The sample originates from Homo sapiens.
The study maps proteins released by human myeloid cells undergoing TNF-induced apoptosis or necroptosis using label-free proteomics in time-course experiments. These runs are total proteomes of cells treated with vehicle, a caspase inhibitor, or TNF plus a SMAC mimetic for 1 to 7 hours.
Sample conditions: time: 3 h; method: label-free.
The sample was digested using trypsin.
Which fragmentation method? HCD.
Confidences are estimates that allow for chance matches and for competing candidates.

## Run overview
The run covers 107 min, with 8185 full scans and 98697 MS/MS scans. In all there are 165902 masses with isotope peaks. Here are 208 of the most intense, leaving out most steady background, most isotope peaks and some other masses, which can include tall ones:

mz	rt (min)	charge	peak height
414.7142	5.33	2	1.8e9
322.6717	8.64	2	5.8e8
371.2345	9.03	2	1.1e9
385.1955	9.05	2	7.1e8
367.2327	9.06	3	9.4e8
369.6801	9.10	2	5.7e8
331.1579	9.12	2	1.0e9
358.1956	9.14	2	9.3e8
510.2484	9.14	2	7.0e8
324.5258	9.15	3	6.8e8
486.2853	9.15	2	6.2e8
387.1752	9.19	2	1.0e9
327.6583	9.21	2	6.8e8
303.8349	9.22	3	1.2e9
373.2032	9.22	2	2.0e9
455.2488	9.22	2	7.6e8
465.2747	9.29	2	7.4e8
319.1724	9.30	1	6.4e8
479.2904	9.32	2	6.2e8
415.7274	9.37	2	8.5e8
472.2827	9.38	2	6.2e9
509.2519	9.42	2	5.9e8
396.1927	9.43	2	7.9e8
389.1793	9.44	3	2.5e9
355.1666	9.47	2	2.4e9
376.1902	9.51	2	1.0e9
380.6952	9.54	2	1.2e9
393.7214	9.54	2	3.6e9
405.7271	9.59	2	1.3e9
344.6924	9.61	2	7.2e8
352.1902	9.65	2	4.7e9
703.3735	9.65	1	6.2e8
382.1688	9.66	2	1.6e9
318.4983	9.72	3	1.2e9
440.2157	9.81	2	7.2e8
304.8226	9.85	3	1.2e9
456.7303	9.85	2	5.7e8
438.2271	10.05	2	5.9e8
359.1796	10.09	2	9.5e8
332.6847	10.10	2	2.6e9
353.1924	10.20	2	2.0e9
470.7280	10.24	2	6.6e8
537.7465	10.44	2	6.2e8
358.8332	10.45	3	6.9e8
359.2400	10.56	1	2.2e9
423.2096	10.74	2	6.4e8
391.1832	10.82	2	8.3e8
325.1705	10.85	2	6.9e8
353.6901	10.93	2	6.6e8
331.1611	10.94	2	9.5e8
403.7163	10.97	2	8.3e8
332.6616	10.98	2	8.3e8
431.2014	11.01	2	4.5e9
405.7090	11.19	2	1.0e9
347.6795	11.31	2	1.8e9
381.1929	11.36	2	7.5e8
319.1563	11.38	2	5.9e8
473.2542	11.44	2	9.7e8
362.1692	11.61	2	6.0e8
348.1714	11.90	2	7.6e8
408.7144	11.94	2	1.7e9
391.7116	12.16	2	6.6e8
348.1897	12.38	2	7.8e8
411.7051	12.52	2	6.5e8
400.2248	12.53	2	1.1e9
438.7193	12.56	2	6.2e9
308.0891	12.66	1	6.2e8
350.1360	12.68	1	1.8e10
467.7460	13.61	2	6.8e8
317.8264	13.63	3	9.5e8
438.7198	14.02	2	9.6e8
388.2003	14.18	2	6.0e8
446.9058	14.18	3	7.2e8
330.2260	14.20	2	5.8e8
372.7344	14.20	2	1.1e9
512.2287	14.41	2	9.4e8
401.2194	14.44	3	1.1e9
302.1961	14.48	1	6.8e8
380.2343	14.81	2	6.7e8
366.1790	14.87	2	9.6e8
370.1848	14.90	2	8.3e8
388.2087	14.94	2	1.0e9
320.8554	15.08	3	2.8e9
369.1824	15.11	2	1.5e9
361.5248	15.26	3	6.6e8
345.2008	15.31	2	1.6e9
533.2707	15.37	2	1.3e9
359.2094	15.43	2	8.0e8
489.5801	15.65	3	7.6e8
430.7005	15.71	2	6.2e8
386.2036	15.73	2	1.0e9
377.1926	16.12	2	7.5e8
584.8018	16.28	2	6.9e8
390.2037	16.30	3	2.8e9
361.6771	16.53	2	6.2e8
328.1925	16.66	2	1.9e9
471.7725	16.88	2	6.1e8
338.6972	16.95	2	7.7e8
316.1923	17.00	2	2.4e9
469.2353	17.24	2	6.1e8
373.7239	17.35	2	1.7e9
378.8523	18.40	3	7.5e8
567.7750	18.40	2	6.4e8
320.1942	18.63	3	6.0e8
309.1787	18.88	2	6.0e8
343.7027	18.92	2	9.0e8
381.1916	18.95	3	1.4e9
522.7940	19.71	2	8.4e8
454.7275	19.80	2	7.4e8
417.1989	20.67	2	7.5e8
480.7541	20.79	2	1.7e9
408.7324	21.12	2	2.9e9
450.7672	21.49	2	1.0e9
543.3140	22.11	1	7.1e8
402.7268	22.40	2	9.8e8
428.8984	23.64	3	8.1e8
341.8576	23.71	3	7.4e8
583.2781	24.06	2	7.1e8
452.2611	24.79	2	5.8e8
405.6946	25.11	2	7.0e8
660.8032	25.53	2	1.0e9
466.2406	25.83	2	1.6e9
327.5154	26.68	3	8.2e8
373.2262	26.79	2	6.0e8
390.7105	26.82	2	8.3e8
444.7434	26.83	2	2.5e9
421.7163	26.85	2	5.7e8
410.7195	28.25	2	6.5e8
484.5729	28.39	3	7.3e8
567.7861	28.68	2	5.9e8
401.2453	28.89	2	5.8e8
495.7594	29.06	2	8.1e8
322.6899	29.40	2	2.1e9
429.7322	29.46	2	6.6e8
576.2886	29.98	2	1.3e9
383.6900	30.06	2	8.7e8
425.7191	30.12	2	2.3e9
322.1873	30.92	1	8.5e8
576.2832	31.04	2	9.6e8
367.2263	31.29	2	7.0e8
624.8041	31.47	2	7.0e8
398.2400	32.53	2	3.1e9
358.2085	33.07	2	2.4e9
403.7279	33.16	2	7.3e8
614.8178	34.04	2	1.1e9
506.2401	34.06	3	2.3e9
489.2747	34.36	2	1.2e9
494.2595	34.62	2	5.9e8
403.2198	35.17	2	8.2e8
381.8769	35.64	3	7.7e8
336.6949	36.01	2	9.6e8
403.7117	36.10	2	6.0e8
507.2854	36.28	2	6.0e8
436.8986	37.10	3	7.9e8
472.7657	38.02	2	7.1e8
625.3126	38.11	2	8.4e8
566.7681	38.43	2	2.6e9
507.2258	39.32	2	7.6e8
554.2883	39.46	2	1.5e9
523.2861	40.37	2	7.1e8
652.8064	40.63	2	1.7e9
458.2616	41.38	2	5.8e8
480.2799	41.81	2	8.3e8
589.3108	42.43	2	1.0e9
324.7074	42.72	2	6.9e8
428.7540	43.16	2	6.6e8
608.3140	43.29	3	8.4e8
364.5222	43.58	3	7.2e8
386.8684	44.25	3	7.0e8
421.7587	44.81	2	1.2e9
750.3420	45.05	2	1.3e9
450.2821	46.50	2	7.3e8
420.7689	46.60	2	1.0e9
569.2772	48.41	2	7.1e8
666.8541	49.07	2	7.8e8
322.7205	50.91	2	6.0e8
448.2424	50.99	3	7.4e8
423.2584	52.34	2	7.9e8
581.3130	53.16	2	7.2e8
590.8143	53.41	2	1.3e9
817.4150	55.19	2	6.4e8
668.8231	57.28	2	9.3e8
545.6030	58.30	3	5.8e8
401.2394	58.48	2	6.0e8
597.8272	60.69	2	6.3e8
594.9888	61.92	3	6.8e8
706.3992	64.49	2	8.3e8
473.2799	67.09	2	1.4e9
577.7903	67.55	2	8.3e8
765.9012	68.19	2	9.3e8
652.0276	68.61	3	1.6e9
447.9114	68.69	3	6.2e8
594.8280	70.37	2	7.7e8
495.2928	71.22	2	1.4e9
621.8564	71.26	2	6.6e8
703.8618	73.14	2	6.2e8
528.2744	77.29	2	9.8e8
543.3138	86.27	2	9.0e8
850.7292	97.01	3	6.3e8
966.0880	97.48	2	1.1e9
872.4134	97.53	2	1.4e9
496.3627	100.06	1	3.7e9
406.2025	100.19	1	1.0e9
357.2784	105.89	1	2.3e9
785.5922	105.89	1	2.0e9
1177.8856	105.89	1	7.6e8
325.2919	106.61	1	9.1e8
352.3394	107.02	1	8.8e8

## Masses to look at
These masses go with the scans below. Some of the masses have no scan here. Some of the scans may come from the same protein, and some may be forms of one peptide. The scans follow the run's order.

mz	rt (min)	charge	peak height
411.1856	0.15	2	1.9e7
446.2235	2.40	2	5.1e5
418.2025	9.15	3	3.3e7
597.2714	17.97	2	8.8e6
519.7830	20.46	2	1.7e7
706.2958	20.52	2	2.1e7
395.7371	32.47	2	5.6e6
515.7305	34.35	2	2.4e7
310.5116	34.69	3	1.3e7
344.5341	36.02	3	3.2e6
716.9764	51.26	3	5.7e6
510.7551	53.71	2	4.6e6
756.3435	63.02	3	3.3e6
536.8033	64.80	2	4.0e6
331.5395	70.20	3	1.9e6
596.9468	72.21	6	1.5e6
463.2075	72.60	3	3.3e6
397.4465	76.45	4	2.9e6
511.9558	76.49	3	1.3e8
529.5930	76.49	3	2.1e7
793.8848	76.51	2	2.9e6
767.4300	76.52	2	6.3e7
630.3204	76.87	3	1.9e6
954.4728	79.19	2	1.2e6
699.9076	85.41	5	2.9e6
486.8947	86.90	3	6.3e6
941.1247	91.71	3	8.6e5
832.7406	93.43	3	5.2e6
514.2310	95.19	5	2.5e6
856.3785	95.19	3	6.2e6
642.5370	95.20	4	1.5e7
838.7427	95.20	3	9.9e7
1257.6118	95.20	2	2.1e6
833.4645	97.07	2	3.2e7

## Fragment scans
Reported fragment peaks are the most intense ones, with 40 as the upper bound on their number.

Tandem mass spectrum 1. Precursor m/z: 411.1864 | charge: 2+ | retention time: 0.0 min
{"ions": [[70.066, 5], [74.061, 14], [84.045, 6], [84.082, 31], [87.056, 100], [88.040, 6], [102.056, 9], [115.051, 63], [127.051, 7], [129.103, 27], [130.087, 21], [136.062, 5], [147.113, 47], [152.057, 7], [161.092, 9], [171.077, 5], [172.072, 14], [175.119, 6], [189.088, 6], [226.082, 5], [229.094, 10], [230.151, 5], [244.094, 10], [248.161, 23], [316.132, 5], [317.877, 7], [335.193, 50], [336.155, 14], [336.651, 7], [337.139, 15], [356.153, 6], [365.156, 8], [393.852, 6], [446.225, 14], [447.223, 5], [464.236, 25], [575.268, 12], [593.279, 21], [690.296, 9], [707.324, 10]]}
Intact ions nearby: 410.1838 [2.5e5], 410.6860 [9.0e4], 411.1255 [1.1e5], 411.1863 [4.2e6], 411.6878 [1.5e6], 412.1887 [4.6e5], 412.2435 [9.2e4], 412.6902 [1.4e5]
Explained peaks: 74.061 is imm(T), 84.045 is imm(E-H2O), 84.082 is imm(K-NH3), 87.056 is a2, 102.056 is imm(E), 115.051 is b2, 129.103 is y1-H2O, 130.087 is y1-NH3, 147.113 is y1, 161.092 is int ST-CO, 171.077 is int ST-H2O, 172.072 is int GN, 189.088 is int ST, 226.082 is int NE-H2O, 229.094 is b3, 230.151 is y2-H2O, 244.094 is int NE, 248.161 is y2, 335.193 is y3, 446.225 is y4-H2O, 464.236 is y4, 575.268 is y5-H2O, 593.279 is y5, 690.296 is y6-NH3, 707.324 is y6
Candidates, best first:
#1 GGNEESTK	near certain

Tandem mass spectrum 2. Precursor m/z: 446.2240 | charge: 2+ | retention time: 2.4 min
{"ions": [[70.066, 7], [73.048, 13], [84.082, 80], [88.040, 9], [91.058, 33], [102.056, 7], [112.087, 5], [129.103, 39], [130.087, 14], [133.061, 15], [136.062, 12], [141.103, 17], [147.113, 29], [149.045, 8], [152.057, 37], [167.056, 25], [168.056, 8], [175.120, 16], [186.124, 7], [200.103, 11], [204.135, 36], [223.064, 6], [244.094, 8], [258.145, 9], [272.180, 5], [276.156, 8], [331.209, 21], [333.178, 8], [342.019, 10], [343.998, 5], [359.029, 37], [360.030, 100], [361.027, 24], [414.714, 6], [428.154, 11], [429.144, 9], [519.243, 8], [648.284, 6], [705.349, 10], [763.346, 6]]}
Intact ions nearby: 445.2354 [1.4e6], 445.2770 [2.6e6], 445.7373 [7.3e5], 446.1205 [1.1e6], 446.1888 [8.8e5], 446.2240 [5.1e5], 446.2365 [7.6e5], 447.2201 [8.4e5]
Explained peaks: 84.082 is imm(K-NH3), 88.040 is imm(D), 102.056 is imm(E), 129.103 is y1-H2O, 130.087 is y1-NH3, 147.113 is y1, 258.145 is b2, 276.156 is y2, 763.346 is y7
Candidates, best first:
#1 KETDAAEK	very likely
#2 KC[Carbamidomethyl]QQAEK	long shot
The evidence is split between these peptides.

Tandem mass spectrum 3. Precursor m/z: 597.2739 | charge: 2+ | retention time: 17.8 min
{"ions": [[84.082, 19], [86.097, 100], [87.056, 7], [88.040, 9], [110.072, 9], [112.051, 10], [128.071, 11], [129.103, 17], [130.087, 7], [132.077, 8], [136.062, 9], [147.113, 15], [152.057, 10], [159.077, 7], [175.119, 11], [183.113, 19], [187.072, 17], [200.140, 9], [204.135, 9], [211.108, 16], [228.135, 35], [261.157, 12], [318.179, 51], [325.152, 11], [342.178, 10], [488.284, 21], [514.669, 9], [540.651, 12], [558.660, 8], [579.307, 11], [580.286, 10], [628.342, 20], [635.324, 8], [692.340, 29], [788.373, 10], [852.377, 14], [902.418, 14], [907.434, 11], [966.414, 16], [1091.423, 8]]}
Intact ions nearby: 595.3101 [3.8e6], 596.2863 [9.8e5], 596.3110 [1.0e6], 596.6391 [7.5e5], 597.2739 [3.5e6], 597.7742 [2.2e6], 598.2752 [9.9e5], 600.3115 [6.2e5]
Explained peaks: 84.082 is imm(K-NH3), 86.097 is imm(L/I), 87.056 is imm(N), 129.103 is y1-H2O, 130.087 is y1-NH3, 147.113 is y1, 200.140 is a2, 204.135 is y2, 211.108 is b2-NH3, 228.135 is b2, 261.157 is y3, 318.179 is y4, 325.152 is b3-NH3, 342.178 is b3, 488.284 is y6, 628.342 is y8-CH4SO, 635.324 is y7, 692.340 is y8, 788.373 is y9-CH4SO, 852.377 is y9, 902.418 is y10-CH4SO, 966.414 is y10
Candidates, best first:
#1 LNNC[Carbamidomethyl]GM[Oxidation]GIGGGK	near certain

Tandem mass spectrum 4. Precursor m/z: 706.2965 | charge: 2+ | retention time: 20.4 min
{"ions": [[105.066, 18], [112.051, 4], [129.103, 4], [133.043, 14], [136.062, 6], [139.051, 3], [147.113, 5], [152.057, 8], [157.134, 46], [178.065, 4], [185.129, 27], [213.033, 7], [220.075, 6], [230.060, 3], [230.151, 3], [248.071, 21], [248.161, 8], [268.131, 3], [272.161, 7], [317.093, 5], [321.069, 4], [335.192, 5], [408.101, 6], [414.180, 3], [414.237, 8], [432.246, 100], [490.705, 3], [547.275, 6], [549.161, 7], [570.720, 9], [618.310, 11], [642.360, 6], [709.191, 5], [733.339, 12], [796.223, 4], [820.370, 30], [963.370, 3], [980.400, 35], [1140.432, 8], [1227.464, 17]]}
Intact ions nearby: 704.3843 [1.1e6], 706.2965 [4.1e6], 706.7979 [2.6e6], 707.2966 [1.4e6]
Explained peaks: 129.103 is y1-H2O, 133.043 is imm(C(cam)), 147.113 is y1, 157.134 is a2, 185.129 is b2, 220.075 is int SC[Carbamidomethyl]-CO, 230.060 is int SC[Carbamidomethyl]-H2O, 230.151 is y2-H2O, 248.071 is int SC[Carbamidomethyl], 248.161 is y2, 272.161 is b3, 321.069 is int C[Carbamidomethyl]C[Carbamidomethyl], 335.192 is y3, 408.101 is int SC[Carbamidomethyl]C[Carbamidomethyl], 414.180 is b4-H2O, 414.237 is y4-H2O, 432.246 is y4, 490.705 is y9++, 547.275 is y5, 570.720 is y10++, 618.310 is y6, 733.339 is y7, 820.370 is y8, 963.370 is y9-NH3, 980.400 is y9, 1140.432 is y10, 1227.464 is y11
Candidates, best first:
#1 ALSC[Carbamidomethyl]C[Carbamidomethyl]SDADPSTK	near certain

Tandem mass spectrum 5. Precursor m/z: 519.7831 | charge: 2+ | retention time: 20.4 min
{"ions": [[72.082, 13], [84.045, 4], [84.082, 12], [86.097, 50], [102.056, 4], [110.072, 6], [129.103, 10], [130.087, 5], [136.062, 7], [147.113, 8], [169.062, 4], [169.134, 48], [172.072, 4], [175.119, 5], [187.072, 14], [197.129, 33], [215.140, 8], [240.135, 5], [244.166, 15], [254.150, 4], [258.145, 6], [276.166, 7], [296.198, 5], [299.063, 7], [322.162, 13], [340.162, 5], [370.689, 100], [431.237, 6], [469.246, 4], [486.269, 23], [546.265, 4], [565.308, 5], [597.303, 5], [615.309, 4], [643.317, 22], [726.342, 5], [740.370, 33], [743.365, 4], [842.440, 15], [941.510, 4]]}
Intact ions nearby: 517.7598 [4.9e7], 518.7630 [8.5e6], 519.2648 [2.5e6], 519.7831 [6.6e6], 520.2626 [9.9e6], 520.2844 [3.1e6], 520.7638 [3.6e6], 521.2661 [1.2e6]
Explained peaks: 72.082 is imm(V), 84.045 is imm(E-H2O), 84.082 is imm(K-NH3), 102.056 is imm(E), 129.103 is y1-H2O, 130.087 is y1-NH3, 147.113 is y1, 169.134 is a2, 197.129 is b2, 258.145 is y2-NH3, 296.198 is b3, 340.162 is int PNQ, 469.246 is y4-NH3, 486.269 is y4, 597.303 is y5-H2O, 615.309 is y5, 726.342 is y6-NH3, 743.365 is y6, 842.440 is y7, 941.510 is y8
Candidates, best first:
#1 PVVQEPNQK	near certain

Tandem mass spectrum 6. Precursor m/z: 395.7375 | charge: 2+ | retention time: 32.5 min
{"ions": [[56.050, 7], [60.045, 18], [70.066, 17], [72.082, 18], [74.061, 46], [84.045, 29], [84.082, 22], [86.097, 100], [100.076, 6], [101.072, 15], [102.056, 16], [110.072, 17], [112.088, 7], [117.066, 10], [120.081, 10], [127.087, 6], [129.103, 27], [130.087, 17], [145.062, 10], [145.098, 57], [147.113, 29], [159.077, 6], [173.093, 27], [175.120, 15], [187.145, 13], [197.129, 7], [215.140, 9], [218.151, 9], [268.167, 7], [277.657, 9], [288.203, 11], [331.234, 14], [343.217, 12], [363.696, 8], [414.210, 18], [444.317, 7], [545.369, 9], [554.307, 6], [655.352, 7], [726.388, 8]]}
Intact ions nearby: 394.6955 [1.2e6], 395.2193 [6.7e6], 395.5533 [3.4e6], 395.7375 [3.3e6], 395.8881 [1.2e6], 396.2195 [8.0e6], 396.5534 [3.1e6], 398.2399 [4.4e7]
Explained peaks: 60.045 is a1, 74.061 is imm(T), 84.082 is imm(K-NH3), 86.097 is imm(L/I), 117.066 is a2, 129.103 is y1-H2O, 130.087 is y1-NH3, 145.062 is b2, 147.113 is y1, 331.234 is y3, 343.217 is y7-H2O++, 444.317 is y4, 545.369 is y5
Candidates, best first:
#1 SGTTIALK	near certain

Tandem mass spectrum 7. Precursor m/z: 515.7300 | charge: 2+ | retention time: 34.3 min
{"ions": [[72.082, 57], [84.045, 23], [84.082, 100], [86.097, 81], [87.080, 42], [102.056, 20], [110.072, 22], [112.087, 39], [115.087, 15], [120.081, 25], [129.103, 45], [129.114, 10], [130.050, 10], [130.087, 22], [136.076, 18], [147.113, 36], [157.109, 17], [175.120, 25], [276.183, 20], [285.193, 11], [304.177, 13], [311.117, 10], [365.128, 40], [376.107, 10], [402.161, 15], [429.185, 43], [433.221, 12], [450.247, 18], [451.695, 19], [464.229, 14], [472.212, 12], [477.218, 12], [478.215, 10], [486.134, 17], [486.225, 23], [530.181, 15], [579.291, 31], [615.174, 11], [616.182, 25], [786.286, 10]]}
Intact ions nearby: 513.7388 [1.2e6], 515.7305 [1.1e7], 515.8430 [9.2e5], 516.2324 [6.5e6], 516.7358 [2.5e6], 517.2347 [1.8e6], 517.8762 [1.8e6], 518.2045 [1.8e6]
Explained peaks: 72.082 is imm(V), 84.045 is imm(E-H2O), 84.082 is imm(K-NH3), 86.097 is imm(L/I), 102.056 is imm(E), 112.087 is imm(R-NH3), 120.081 is imm(F), 129.103 is y1-H2O, 129.114 is a1, 130.087 is y1-NH3, 147.113 is y1, 276.183 is a2, 285.193 is y3-H2O, 304.177 is b2, 486.134 is b3, 615.174 is b4
Candidates, best first:
#1 RFEELGVK, carrying an iron(III) ion in place of three protons (+52.911 Da) at an undetermined site	toss-up

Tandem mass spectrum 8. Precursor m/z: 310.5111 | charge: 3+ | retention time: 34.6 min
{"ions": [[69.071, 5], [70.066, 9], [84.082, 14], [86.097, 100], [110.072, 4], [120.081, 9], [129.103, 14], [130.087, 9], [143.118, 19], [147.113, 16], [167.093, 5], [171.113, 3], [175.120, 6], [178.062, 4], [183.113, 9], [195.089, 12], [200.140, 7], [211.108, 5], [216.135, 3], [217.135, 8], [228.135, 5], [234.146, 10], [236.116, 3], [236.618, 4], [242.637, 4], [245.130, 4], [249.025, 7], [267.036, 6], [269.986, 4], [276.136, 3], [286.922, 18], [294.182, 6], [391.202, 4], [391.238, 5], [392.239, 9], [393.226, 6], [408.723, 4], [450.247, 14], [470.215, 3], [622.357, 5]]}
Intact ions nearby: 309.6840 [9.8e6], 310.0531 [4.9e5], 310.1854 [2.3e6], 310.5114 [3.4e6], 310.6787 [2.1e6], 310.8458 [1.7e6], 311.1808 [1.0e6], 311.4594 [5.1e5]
Explained peaks: 84.082 is imm(K-NH3), 86.097 is imm(L/I), 110.072 is imm(H), 120.081 is imm(F), 129.103 is y1-H2O, 130.087 is y1-NH3, 143.118 is a2, 147.113 is y1, 167.093 is int GH-CO, 171.113 is b2, 195.089 is int GH, 216.135 is y2-H2O, 234.146 is y2, 276.136 is int GFA, 408.723 is y8++, 622.357 is y6
Candidates, best first:
#1 IGHGFALSK	near certain

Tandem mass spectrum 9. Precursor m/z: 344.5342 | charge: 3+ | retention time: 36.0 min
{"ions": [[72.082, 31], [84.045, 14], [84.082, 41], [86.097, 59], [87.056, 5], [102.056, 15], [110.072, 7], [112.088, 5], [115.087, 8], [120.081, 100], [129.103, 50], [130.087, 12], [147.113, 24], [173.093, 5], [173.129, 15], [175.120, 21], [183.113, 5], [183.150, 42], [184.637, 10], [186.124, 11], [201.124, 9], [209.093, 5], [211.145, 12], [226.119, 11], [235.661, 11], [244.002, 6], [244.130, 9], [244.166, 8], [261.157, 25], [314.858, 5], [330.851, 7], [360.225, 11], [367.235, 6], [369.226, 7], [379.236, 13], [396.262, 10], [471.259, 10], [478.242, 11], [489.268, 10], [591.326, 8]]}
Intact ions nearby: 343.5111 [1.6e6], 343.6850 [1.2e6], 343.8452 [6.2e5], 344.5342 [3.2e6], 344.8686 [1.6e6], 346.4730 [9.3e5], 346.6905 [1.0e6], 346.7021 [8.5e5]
Explained peaks: 72.082 is imm(V), 84.045 is imm(E-H2O), 84.082 is imm(K-NH3), 86.097 is imm(L/I), 87.056 is imm(N), 102.056 is imm(E), 120.081 is imm(F), 129.103 is y1-H2O, 130.087 is y1-NH3, 147.113 is y1, 183.150 is int PI-CO, 186.124 is b2, 211.145 is int PI, 244.130 is y2-NH3, 261.157 is y2, 360.225 is y3, 379.236 is b4-NH3, 396.262 is b4, 471.259 is y4-H2O, 489.268 is y4
Candidates, best first:
#1 GKPIFEVNK	near certain

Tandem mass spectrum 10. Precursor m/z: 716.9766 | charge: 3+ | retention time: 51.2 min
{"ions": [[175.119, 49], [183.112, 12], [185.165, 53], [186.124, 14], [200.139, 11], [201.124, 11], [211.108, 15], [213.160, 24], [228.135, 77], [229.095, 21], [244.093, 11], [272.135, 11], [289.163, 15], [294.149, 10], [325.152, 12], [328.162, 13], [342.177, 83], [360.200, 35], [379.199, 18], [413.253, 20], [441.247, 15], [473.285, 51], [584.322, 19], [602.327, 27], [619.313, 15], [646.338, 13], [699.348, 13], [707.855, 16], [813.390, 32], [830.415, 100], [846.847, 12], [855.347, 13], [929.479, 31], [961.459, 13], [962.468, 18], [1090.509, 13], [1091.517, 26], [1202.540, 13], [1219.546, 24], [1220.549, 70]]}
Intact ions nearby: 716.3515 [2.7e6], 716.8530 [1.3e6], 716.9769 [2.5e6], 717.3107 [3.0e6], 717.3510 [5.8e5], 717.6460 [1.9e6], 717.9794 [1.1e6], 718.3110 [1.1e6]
Explained peaks: 175.119 is y1, 200.139 is a2, 211.108 is b2-NH3, 228.135 is b2, 229.095 is int NN, 244.093 is int EN, 272.135 is y2-NH3, 289.163 is y2, 325.152 is b3-NH3, 328.162 is int NNV, 342.177 is b3, 360.200 is y3, 413.253 is a4, 441.247 is b4, 473.285 is y4, 584.322 is y5-H2O, 602.327 is y5, 699.348 is y6-NH3, 813.390 is y7-NH3, 830.415 is y7, 929.479 is y8
Candidates, best first:
#1 INNVPAEGENEVNNELANR plus an iron(III) ion in place of three protons (+52.911 Da), site not determined	very likely

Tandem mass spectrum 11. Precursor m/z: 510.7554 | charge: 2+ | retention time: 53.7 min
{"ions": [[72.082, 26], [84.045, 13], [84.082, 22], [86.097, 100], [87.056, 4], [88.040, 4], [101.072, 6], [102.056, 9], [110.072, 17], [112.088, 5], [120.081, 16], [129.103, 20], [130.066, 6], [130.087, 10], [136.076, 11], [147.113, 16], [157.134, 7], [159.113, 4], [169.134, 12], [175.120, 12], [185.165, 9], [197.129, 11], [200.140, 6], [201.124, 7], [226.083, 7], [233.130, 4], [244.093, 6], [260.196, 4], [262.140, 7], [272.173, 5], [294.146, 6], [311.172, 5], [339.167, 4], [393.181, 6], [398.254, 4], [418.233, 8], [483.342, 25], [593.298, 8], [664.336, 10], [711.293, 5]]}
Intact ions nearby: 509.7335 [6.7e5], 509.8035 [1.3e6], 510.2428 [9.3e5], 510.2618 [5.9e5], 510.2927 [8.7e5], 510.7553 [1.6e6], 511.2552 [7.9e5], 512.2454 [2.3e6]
Explained peaks: 84.045 is imm(E-H2O), 84.082 is imm(K-NH3), 86.097 is imm(L/I), 87.056 is imm(N), 88.040 is imm(D), 102.056 is a1, 129.103 is y1-H2O, 130.087 is y1-NH3, 147.113 is y1, 226.083 is b2-H2O, 244.093 is b2, 262.140 is y2, 339.167 is b3-H2O, 393.181 is y3, 593.298 is y5, 664.336 is y6
Candidates, best first:
#1 ENIASLMDK	near certain

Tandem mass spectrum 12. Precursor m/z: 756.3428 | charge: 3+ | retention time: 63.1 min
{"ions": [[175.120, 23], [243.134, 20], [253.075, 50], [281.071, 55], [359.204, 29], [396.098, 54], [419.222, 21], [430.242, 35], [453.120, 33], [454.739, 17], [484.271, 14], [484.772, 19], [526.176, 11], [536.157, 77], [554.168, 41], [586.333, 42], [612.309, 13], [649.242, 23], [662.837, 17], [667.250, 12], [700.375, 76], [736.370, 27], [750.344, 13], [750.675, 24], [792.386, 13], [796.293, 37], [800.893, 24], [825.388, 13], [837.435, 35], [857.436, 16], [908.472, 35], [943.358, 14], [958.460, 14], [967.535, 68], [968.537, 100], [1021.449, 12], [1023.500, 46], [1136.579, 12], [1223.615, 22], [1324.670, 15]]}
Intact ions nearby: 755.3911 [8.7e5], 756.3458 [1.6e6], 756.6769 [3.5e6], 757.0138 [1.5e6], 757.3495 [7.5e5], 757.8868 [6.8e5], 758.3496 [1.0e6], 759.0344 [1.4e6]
Explained peaks: 175.120 is y1, 243.134 is int IE, 253.075 is a2, 281.071 is b2, 359.204 is y3, 396.098 is b3, 419.222 is y8++, 430.242 is y4, 453.120 is b4, 454.739 is y9++, 526.176 is a5, 536.157 is b5-H2O, 554.168 is b5, 586.333 is y6, 612.309 is y12++, 649.242 is b6-H2O, 662.837 is y13++, 667.250 is b6, 700.375 is y7, 736.370 is y14++, 750.344 is prec-H2O+++, 750.675 is prec-NH3+++, 792.386 is y15-NH3++, 796.293 is b7, 800.893 is y15++, 837.435 is y8, 857.436 is y16++, 908.472 is y9, 943.358 is b8, 1023.500 is y10, 1136.579 is y11, 1223.615 is y12, 1324.670 is y13
Candidates, best first:
#1 C[Pyro-carbamidomethyl]HDGTIEFTSIDAHNGVAPSR	likely

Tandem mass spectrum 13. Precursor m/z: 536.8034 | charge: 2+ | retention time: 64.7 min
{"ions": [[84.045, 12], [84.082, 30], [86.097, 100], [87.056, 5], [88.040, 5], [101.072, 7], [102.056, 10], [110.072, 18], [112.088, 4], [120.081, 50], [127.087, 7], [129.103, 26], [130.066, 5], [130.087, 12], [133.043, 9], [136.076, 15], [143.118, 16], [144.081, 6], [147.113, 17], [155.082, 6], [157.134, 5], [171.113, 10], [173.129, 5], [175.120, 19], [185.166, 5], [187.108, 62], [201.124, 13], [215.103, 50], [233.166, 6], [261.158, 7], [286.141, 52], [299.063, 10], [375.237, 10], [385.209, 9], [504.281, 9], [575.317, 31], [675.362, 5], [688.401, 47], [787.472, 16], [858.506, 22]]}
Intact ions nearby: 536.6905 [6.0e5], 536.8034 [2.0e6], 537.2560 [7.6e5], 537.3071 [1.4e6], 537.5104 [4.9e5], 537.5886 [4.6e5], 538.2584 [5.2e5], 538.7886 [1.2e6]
Explained peaks: 84.045 is imm(E-H2O), 86.097 is imm(L/I), 88.040 is a1, 102.056 is imm(E), 112.088 is imm(R-NH3), 143.118 is int VA-CO, 171.113 is int VA, 173.129 is int SI-CO, 175.120 is y1, 187.108 is a2, 201.124 is int SI, 215.103 is b2, 286.141 is b3, 375.237 is y3, 385.209 is b4, 504.281 is y4, 575.317 is y5, 688.401 is y6, 787.472 is y7, 858.506 is y8
Candidates, best first:
#1 DVAVIAESIR	near certain

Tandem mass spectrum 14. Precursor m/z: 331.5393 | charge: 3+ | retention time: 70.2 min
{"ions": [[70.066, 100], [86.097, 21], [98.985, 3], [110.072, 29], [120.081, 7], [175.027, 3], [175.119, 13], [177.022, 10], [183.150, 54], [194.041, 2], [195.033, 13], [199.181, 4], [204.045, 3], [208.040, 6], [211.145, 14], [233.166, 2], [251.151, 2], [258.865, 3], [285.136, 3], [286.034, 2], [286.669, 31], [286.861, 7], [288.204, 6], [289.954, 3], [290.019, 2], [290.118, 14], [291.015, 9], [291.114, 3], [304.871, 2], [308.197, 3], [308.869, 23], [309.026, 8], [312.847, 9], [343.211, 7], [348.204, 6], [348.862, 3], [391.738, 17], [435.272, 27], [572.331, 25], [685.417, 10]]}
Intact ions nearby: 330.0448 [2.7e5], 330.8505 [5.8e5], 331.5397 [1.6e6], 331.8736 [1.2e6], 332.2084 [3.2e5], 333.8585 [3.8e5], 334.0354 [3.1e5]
Explained peaks: 70.066 is imm(P), 86.097 is imm(L/I), 110.072 is imm(H), 120.081 is imm(F), 175.119 is y1, 183.150 is a2, 211.145 is b2, 251.151 is int LH, 285.136 is int HF, 286.669 is y4++, 288.204 is y2, 308.197 is b3, 343.211 is y5++, 348.204 is int PLH, 391.738 is y6++, 435.272 is y3, 572.331 is y4, 685.417 is y5
Candidates, best first:
#1 PLPLHFLR	very likely

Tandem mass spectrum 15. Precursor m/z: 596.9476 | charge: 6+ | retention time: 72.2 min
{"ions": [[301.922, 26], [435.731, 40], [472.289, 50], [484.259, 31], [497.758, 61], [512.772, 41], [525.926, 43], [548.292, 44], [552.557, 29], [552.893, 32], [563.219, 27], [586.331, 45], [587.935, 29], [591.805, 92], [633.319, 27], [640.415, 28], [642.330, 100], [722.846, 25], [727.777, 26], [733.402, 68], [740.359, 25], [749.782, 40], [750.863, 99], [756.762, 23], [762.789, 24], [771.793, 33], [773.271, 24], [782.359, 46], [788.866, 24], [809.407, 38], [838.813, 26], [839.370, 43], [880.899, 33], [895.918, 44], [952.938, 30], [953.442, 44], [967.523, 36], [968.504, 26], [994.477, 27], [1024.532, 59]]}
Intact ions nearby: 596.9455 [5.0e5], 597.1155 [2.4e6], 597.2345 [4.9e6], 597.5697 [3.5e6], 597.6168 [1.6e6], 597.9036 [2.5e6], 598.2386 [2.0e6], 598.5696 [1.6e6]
Explained peaks: none
Candidates, best first: not identified

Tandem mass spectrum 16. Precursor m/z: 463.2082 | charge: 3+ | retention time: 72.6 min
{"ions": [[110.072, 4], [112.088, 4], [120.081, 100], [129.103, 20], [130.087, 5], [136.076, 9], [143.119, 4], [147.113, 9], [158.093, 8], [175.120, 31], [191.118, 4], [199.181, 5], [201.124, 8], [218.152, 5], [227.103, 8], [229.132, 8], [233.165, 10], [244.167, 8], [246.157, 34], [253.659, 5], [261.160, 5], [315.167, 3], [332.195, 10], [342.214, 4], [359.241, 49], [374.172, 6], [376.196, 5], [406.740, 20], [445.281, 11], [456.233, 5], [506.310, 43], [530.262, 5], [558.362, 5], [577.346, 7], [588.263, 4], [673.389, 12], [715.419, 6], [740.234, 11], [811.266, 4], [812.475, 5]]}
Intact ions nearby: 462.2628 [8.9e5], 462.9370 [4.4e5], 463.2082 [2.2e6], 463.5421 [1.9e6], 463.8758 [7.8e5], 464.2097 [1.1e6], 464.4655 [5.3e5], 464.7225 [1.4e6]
Explained peaks: 112.088 is imm(R-NH3), 120.081 is imm(F), 158.093 is y1-NH3, 175.120 is y1, 201.124 is b2, 229.132 is y2-NH3, 233.165 is int FL-CO, 246.157 is y2, 253.659 is y4++, 261.160 is int FL, 342.214 is y3-NH3, 359.241 is y3, 506.310 is y4, 577.346 is y5, 740.234 is b6, 811.266 is b7
Candidates, best first:
#1 ISEIEDAAFLAR plus an iron(III) ion in place of three protons (+52.911 Da), site not determined	very likely

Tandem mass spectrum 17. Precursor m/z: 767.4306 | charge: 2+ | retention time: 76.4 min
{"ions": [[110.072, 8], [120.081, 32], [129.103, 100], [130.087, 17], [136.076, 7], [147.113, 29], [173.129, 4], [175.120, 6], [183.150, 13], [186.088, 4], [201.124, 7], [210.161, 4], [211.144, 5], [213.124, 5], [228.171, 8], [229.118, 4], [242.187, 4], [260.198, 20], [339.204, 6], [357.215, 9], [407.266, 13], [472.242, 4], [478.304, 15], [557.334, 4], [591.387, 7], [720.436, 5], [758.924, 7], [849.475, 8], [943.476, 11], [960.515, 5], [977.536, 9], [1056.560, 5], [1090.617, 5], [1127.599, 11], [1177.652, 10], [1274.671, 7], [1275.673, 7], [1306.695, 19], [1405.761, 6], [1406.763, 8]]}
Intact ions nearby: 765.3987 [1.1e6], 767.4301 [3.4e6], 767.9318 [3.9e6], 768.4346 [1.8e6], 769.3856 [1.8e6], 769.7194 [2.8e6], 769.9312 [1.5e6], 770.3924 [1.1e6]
Explained peaks: 120.081 is imm(F), 129.103 is y1-H2O, 130.087 is y1-NH3, 147.113 is y1, 173.129 is int SL-CO, 201.124 is int SL, 210.161 is b2-H2O, 211.144 is b2-NH3, 228.171 is b2, 229.118 is int VE, 242.187 is y2-H2O, 260.198 is y2, 339.204 is b3-H2O, 357.215 is b3, 407.266 is y3, 472.242 is b8++, 478.304 is y4, 557.334 is b5, 591.387 is y5, 720.436 is y6, 758.924 is prec-NH3++, 849.475 is y7, 943.476 is b8, 960.515 is y8-NH3, 977.536 is y8, 1056.560 is b9, 1090.617 is y9, 1127.599 is b10, 1177.652 is y10, 1274.671 is b11, 1275.673 is b11 isotope, 1306.695 is y11, 1405.761 is y12, 1406.763 is y12 isotope
Candidates, best first:
#1 KVESLQEEIAFLK	near certain

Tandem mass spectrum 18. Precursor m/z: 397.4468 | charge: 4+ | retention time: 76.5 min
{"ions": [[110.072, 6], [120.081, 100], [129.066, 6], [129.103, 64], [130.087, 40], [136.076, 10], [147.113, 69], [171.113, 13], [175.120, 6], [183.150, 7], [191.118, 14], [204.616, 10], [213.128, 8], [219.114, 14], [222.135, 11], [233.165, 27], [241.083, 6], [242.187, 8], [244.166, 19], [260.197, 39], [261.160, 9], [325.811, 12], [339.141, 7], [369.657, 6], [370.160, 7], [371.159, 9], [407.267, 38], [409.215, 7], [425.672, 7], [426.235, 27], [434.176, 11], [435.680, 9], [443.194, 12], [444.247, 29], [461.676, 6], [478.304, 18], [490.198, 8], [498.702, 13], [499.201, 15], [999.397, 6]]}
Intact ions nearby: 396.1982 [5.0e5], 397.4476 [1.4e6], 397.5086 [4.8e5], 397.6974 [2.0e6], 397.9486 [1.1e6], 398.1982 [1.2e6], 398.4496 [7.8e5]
Against scan 17, the neutral mass is about 52.91 Da heavier. Recurring here: scan 17's y1, y2, y3 and y4. Shifted by that mass, divided by the ion's charge: that scan's b8++ to 498.702.
Explained peaks: 120.081 is imm(F), 129.103 is y1-H2O, 130.087 is y1-NH3, 147.113 is y1, 191.118 is int AF-CO, 219.114 is int AF, 233.165 is int FL-CO, 242.187 is y2-H2O, 260.197 is y2, 261.160 is int FL, 407.267 is y3, 426.235 is b4-H2O, 434.176 is b7++, 444.247 is b4, 478.304 is y4, 498.702 is b8++, 499.201 is b8++ isotope
Candidates, best first:
#1 KVESLQEEIAFLK plus an iron(III) ion in place of three protons (+52.911 Da), site not determined	very likely

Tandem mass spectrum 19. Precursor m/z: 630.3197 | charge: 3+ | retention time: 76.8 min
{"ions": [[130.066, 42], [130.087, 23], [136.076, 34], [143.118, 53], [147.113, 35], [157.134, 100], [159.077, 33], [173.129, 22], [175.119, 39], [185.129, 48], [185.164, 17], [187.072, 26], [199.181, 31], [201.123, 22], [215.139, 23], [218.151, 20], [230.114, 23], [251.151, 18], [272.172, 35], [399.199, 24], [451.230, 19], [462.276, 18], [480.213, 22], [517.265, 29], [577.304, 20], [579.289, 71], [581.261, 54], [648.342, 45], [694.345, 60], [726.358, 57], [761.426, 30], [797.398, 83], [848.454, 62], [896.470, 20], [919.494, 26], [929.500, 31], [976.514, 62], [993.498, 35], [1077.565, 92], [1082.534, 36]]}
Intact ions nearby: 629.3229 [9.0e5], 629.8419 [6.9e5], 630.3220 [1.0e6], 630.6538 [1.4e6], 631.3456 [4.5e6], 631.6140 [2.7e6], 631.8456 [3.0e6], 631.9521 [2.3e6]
Explained peaks: 130.087 is y1-NH3, 147.113 is y1, 201.123 is y2-NH3, 218.151 is y2, 251.151 is b2, 399.199 is b7++, 451.230 is b4, 480.213 is y4, 517.265 is y5-CH4SO, 579.289 is b5, 581.261 is y5, 694.345 is y6, 726.358 is b6, 797.398 is b7, 896.470 is b8, 929.500 is y9-CH4SO, 993.498 is y9, 1082.534 is b10
Candidates, best first:
#1 HLAEQFAVGEIITDM[Oxidation]AK	near certain

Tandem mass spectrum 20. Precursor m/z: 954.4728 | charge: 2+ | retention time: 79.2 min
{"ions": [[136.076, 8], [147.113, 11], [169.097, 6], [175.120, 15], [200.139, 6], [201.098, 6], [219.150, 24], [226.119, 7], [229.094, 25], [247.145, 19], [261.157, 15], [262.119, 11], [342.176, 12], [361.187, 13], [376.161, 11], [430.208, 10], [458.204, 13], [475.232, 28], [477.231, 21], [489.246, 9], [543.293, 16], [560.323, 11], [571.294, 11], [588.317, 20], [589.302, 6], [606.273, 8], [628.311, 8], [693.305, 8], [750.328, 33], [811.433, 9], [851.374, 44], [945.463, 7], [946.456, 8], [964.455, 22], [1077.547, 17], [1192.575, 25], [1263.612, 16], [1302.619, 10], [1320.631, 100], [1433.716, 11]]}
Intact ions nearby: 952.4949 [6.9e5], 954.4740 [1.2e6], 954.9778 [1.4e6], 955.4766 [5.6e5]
Explained peaks: 147.113 is y1, 201.098 is int NN-CO, 219.150 is a2, 229.094 is int NN, 247.145 is b2, 261.157 is y2, 262.119 is int FN, 342.176 is int NNI, 361.187 is b3, 376.161 is int FNN, 458.204 is b4-NH3, 475.232 is b4, 477.231 is y4, 489.246 is int FNNI, 560.323 is a5, 571.294 is b5-NH3, 588.317 is b5, 606.273 is y5, 628.311 is b6-NH3, 693.305 is y6, 750.328 is y7, 851.374 is y8, 945.463 is prec-H2O++, 946.456 is y9-H2O, 964.455 is y9, 1077.547 is y10, 1192.575 is y11, 1263.612 is y12, 1302.619 is y13-H2O, 1320.631 is y13, 1433.716 is y14
Candidates, best first:
#1 VFNNIGADLLTGSESENK	near certain

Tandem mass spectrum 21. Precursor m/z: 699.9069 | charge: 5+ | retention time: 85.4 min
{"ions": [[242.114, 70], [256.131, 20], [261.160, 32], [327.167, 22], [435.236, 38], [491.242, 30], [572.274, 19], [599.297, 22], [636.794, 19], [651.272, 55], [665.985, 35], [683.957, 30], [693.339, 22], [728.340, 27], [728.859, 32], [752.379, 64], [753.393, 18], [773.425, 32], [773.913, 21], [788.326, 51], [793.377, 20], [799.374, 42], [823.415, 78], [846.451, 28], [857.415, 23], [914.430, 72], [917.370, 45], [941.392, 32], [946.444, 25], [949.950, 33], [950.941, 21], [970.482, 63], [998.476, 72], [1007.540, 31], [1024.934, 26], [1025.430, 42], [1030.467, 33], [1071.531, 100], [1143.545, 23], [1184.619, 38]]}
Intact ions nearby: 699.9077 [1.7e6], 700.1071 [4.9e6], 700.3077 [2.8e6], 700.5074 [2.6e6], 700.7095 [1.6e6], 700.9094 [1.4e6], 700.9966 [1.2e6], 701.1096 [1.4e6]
Explained peaks: none
Candidates, best first: not identified

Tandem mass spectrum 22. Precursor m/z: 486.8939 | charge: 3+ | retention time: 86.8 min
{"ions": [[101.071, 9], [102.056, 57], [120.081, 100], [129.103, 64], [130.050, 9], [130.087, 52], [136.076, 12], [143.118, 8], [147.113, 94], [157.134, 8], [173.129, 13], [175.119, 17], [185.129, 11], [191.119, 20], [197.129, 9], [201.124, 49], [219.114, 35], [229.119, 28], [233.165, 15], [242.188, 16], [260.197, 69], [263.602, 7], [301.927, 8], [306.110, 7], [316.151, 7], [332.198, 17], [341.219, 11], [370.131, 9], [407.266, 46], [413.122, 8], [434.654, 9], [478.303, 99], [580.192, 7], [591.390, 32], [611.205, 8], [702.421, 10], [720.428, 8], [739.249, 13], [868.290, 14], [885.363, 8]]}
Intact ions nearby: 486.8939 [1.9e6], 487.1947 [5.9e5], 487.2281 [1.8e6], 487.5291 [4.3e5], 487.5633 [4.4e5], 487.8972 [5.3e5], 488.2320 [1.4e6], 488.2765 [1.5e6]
Explained peaks: none
Candidates, best first: no peptide assigned

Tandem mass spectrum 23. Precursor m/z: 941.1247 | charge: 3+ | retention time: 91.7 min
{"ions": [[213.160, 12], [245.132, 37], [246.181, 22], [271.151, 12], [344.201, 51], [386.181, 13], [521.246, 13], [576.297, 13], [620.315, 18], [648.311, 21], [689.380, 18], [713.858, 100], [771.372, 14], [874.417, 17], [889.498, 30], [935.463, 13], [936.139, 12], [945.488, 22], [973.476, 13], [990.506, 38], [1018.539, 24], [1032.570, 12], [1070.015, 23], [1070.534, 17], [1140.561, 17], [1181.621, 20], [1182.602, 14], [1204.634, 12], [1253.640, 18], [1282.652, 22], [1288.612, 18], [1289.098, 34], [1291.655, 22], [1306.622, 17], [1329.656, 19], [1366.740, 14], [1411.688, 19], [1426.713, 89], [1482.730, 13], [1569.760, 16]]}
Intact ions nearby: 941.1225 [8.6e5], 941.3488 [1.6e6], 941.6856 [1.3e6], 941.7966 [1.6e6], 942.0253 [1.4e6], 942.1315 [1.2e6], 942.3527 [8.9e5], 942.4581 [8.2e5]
Explained peaks: none
Candidates, best first: no reliable match

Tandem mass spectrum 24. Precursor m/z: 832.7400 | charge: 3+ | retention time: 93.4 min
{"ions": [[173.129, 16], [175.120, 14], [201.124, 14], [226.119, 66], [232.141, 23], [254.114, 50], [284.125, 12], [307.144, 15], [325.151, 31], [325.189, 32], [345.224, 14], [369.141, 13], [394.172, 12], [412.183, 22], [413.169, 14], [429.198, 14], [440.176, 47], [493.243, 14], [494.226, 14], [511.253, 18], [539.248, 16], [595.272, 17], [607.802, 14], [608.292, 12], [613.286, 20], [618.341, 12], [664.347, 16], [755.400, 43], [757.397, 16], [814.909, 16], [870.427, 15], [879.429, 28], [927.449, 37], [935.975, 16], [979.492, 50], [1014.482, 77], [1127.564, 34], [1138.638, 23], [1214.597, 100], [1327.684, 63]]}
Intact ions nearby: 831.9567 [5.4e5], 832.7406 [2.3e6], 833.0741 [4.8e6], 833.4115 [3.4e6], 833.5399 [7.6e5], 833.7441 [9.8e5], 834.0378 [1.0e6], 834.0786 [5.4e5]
Explained peaks: 173.129 is int SI-CO, 175.120 is y1, 201.124 is int SI, 226.119 is a3, 232.141 is y2, 254.114 is b3, 307.144 is b4-H2O, 325.151 is b4, 345.224 is y3, 412.183 is a5, 440.176 is b5, 511.253 is a6, 539.248 is b6, 607.802 is y11++, 618.341 is y5, 664.347 is y12++, 755.400 is y6, 757.397 is y14++, 814.909 is y15++, 870.427 is y7, 879.429 is y16++, 927.449 is y8, 935.975 is y17++, 979.492 is y18++, 1014.482 is y9, 1127.564 is y10, 1214.597 is y11, 1327.684 is y12
Candidates, best first:
#1 D[Dehydrated]GVADVSIEDSVISLSGDHC[Carbamidomethyl]IIGR	very likely

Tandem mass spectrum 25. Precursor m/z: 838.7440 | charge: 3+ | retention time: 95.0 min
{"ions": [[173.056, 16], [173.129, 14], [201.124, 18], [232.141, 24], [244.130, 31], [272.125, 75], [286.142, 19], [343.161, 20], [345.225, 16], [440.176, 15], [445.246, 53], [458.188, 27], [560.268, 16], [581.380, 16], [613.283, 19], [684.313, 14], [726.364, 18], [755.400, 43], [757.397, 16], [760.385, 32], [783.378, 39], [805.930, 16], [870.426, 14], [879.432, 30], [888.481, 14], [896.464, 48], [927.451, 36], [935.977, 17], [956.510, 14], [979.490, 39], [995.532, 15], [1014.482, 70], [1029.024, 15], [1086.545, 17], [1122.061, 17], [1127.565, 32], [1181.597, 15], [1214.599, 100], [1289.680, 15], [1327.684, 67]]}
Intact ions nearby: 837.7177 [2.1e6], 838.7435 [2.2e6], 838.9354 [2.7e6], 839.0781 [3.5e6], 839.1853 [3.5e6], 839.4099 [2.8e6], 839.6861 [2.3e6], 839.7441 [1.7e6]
Against scan 24, the neutral mass is about 18.01 Da heavier. Shared peaks include that scan's y9, y10, y11, y12, y14++, y16++, y17++ and y18++. Moved by the same mass: that scan's b3 to 272.125, b4 to 343.161, b5 to 458.188.
Explained peaks: 173.056 is b2, 173.129 is int SI-CO, 201.124 is int SI, 232.141 is y2, 244.130 is a3, 272.125 is b3, 286.142 is int VAD, 343.161 is b4, 345.225 is y3, 440.176 is b5-H2O, 458.188 is b5, 755.400 is y6, 757.397 is y14++, 870.426 is y7, 879.432 is y16++, 927.451 is y8, 935.977 is y17++, 979.490 is y18++, 1014.482 is y9, 1029.024 is y19++, 1086.545 is y20++, 1122.061 is y21++, 1127.565 is y10, 1214.599 is y11, 1327.684 is y12
Candidates, best first:
#1 DGVADVSIEDSVISLSGDHC[Carbamidomethyl]IIGR	near certain
Apparently also in the isolation window: VIHDNFGIVEGLM[Oxidation]TTVHAITATQKTVDGPSGK, charge 4, m/z 838.93; its peaks: 560.268 is y6, 726.364 is b6, 760.385 is y8, 783.378 is b7, 888.481 is y9, 896.464 is b8, 995.532 is b9, 1181.597 is b11, 1289.680 is y13

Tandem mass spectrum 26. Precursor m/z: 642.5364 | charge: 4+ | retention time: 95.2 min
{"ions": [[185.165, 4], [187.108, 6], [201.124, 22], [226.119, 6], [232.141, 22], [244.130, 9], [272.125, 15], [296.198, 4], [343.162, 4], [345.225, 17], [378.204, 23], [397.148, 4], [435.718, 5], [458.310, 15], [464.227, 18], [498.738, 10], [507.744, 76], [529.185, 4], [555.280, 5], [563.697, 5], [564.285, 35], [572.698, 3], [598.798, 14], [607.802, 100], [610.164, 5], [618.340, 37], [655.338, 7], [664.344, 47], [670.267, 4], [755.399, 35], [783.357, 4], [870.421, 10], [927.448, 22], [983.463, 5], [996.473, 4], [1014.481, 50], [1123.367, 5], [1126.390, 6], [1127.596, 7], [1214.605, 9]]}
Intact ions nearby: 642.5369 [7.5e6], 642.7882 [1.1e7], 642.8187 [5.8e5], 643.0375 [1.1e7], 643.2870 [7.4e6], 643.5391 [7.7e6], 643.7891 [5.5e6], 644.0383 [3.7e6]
Relative to scan 25, this peptide measures about 52.91 Da heavier. The peaks in common include that scan's b4, y2, y3, y6, y7, y8, y9 and y11.
Explained peaks: 187.108 is int VS, 201.124 is int SI, 232.141 is y2, 244.130 is a3, 272.125 is b3, 343.162 is b4, 345.225 is y3, 378.204 is y6++, 397.148 is int SGDH, 435.718 is y7++, 458.310 is y4, 464.227 is y8++, 498.738 is y9-H2O++, 507.744 is y9++, 555.280 is y10-H2O++, 564.285 is y10++, 598.798 is y11-H2O++, 607.802 is y11++, 610.164 is b6, 618.340 is y5, 655.338 is y12-H2O++, 664.344 is y12++, 755.399 is y6, 870.421 is y7, 927.448 is y8, 996.473 is y9-H2O, 1014.481 is y9, 1123.367 is b11-H2O, 1214.605 is y11
Candidates, best first:
#1 DGVADVSIEDSVISLSGDHC[Carbamidomethyl]IIGR with an iron(III) ion in place of three protons (+52.911 Da); the site is not settled	very likely

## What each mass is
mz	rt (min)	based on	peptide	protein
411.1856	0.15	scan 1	GGNEESTK	SOD1
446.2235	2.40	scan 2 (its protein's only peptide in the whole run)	KETDAAEK	CEP290 (rests on one peptide)
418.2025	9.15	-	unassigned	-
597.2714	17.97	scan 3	LNNC[Carbamidomethyl]GM[Oxidation]GIGGGK	RANGAP1
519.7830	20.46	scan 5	PVVQEPNQK	MRPL19
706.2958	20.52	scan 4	ALSC[Carbamidomethyl]C[Carbamidomethyl]SDADPSTK	GLO1
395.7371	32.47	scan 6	SGTTIALK	DIAPH1
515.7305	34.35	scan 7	RFEELGVK with an iron(III) ion in place of three protons (+52.911 Da) (unlocalised) (uncertain)	GLO1, if the peptide is right
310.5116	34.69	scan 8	IGHGFALSK	ADA2
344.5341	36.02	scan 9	GKPIFEVNK	SCYL2
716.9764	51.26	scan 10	INNVPAEGENEVNNELANR with an iron(III) ion in place of three protons (+52.911 Da); the site is not settled	CYRIB
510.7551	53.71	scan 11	ENIASLMDK	VRK1
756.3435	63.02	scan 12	C[Pyro-carbamidomethyl]HDGTIEFTSIDAHNGVAPSR (uncertain)	VRK1, if the peptide is right
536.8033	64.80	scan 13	DVAVIAESIR	ADA2
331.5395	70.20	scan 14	PLPLHFLR	-
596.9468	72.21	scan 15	unassigned	-
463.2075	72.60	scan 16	ISEIEDAAFLAR with an iron(III) ion in place of three protons (+52.911 Da) (unlocalised)	ERLIN1 (or a close relative)
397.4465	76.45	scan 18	KVESLQEEIAFLK with an iron(III) ion in place of three protons (+52.911 Da); the site is not settled	VIM
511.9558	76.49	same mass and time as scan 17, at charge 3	KVESLQEEIAFLK	VIM
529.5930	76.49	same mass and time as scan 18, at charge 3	KVESLQEEIAFLK plus an iron(III) ion in place of three protons (+52.911 Da), site not determined	VIM
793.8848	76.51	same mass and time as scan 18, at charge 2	KVESLQEEIAFLK with an iron(III) ion in place of three protons (+52.911 Da) (unlocalised)	VIM
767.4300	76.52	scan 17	KVESLQEEIAFLK	VIM
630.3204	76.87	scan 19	HLAEQFAVGEIITDM[Oxidation]AK	VRK1
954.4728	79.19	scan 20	VFNNIGADLLTGSESENK	SCYL2
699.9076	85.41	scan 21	unassigned	-
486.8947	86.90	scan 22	unassigned	-
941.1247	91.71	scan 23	unassigned	-
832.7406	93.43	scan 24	D[Dehydrated]GVADVSIEDSVISLSGDHC[Carbamidomethyl]IIGR	SOD1
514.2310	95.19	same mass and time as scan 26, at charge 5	DGVADVSIEDSVISLSGDHC[Carbamidomethyl]IIGR + an iron(III) ion in place of three protons (+52.911 Da) (site open)	SOD1
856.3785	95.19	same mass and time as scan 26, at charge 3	DGVADVSIEDSVISLSGDHC[Carbamidomethyl]IIGR + an iron(III) ion in place of three protons (+52.911 Da) (site open)	SOD1
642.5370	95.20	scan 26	DGVADVSIEDSVISLSGDHC[Carbamidomethyl]IIGR with an iron(III) ion in place of three protons (+52.911 Da) (unlocalised)	SOD1
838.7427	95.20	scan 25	DGVADVSIEDSVISLSGDHC[Carbamidomethyl]IIGR	SOD1
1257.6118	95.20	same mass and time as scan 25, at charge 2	DGVADVSIEDSVISLSGDHC[Carbamidomethyl]IIGR	SOD1
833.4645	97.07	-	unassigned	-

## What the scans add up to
- Scans 1, 24, 25 and 26: 2 peptides of Superoxide dismutase [Cu-Zn] (SOD1, P00441). These scans cover residues 93-116 and 130-137 of its 154 residues.
- Scans 8 and 13: 2 peptides of Adenosine deaminase 2 (ADA2, Q9NZK5). These scans cover residues 297-306 and 382-390 of its 511 residues.
- Scans 9 and 20: 2 peptides of SCY1-like protein 2 (SCYL2, Q6P3W7). These scans cover residues 263-271 and 648-665 of its 929 residues.
- Scans 11 and 19: 2 peptides of Serine/threonine-protein kinase VRK1 (VRK1, Q99986). These scans cover residues 18-34 and 280-288 of its 396 residues. Scan 12 may belong here too.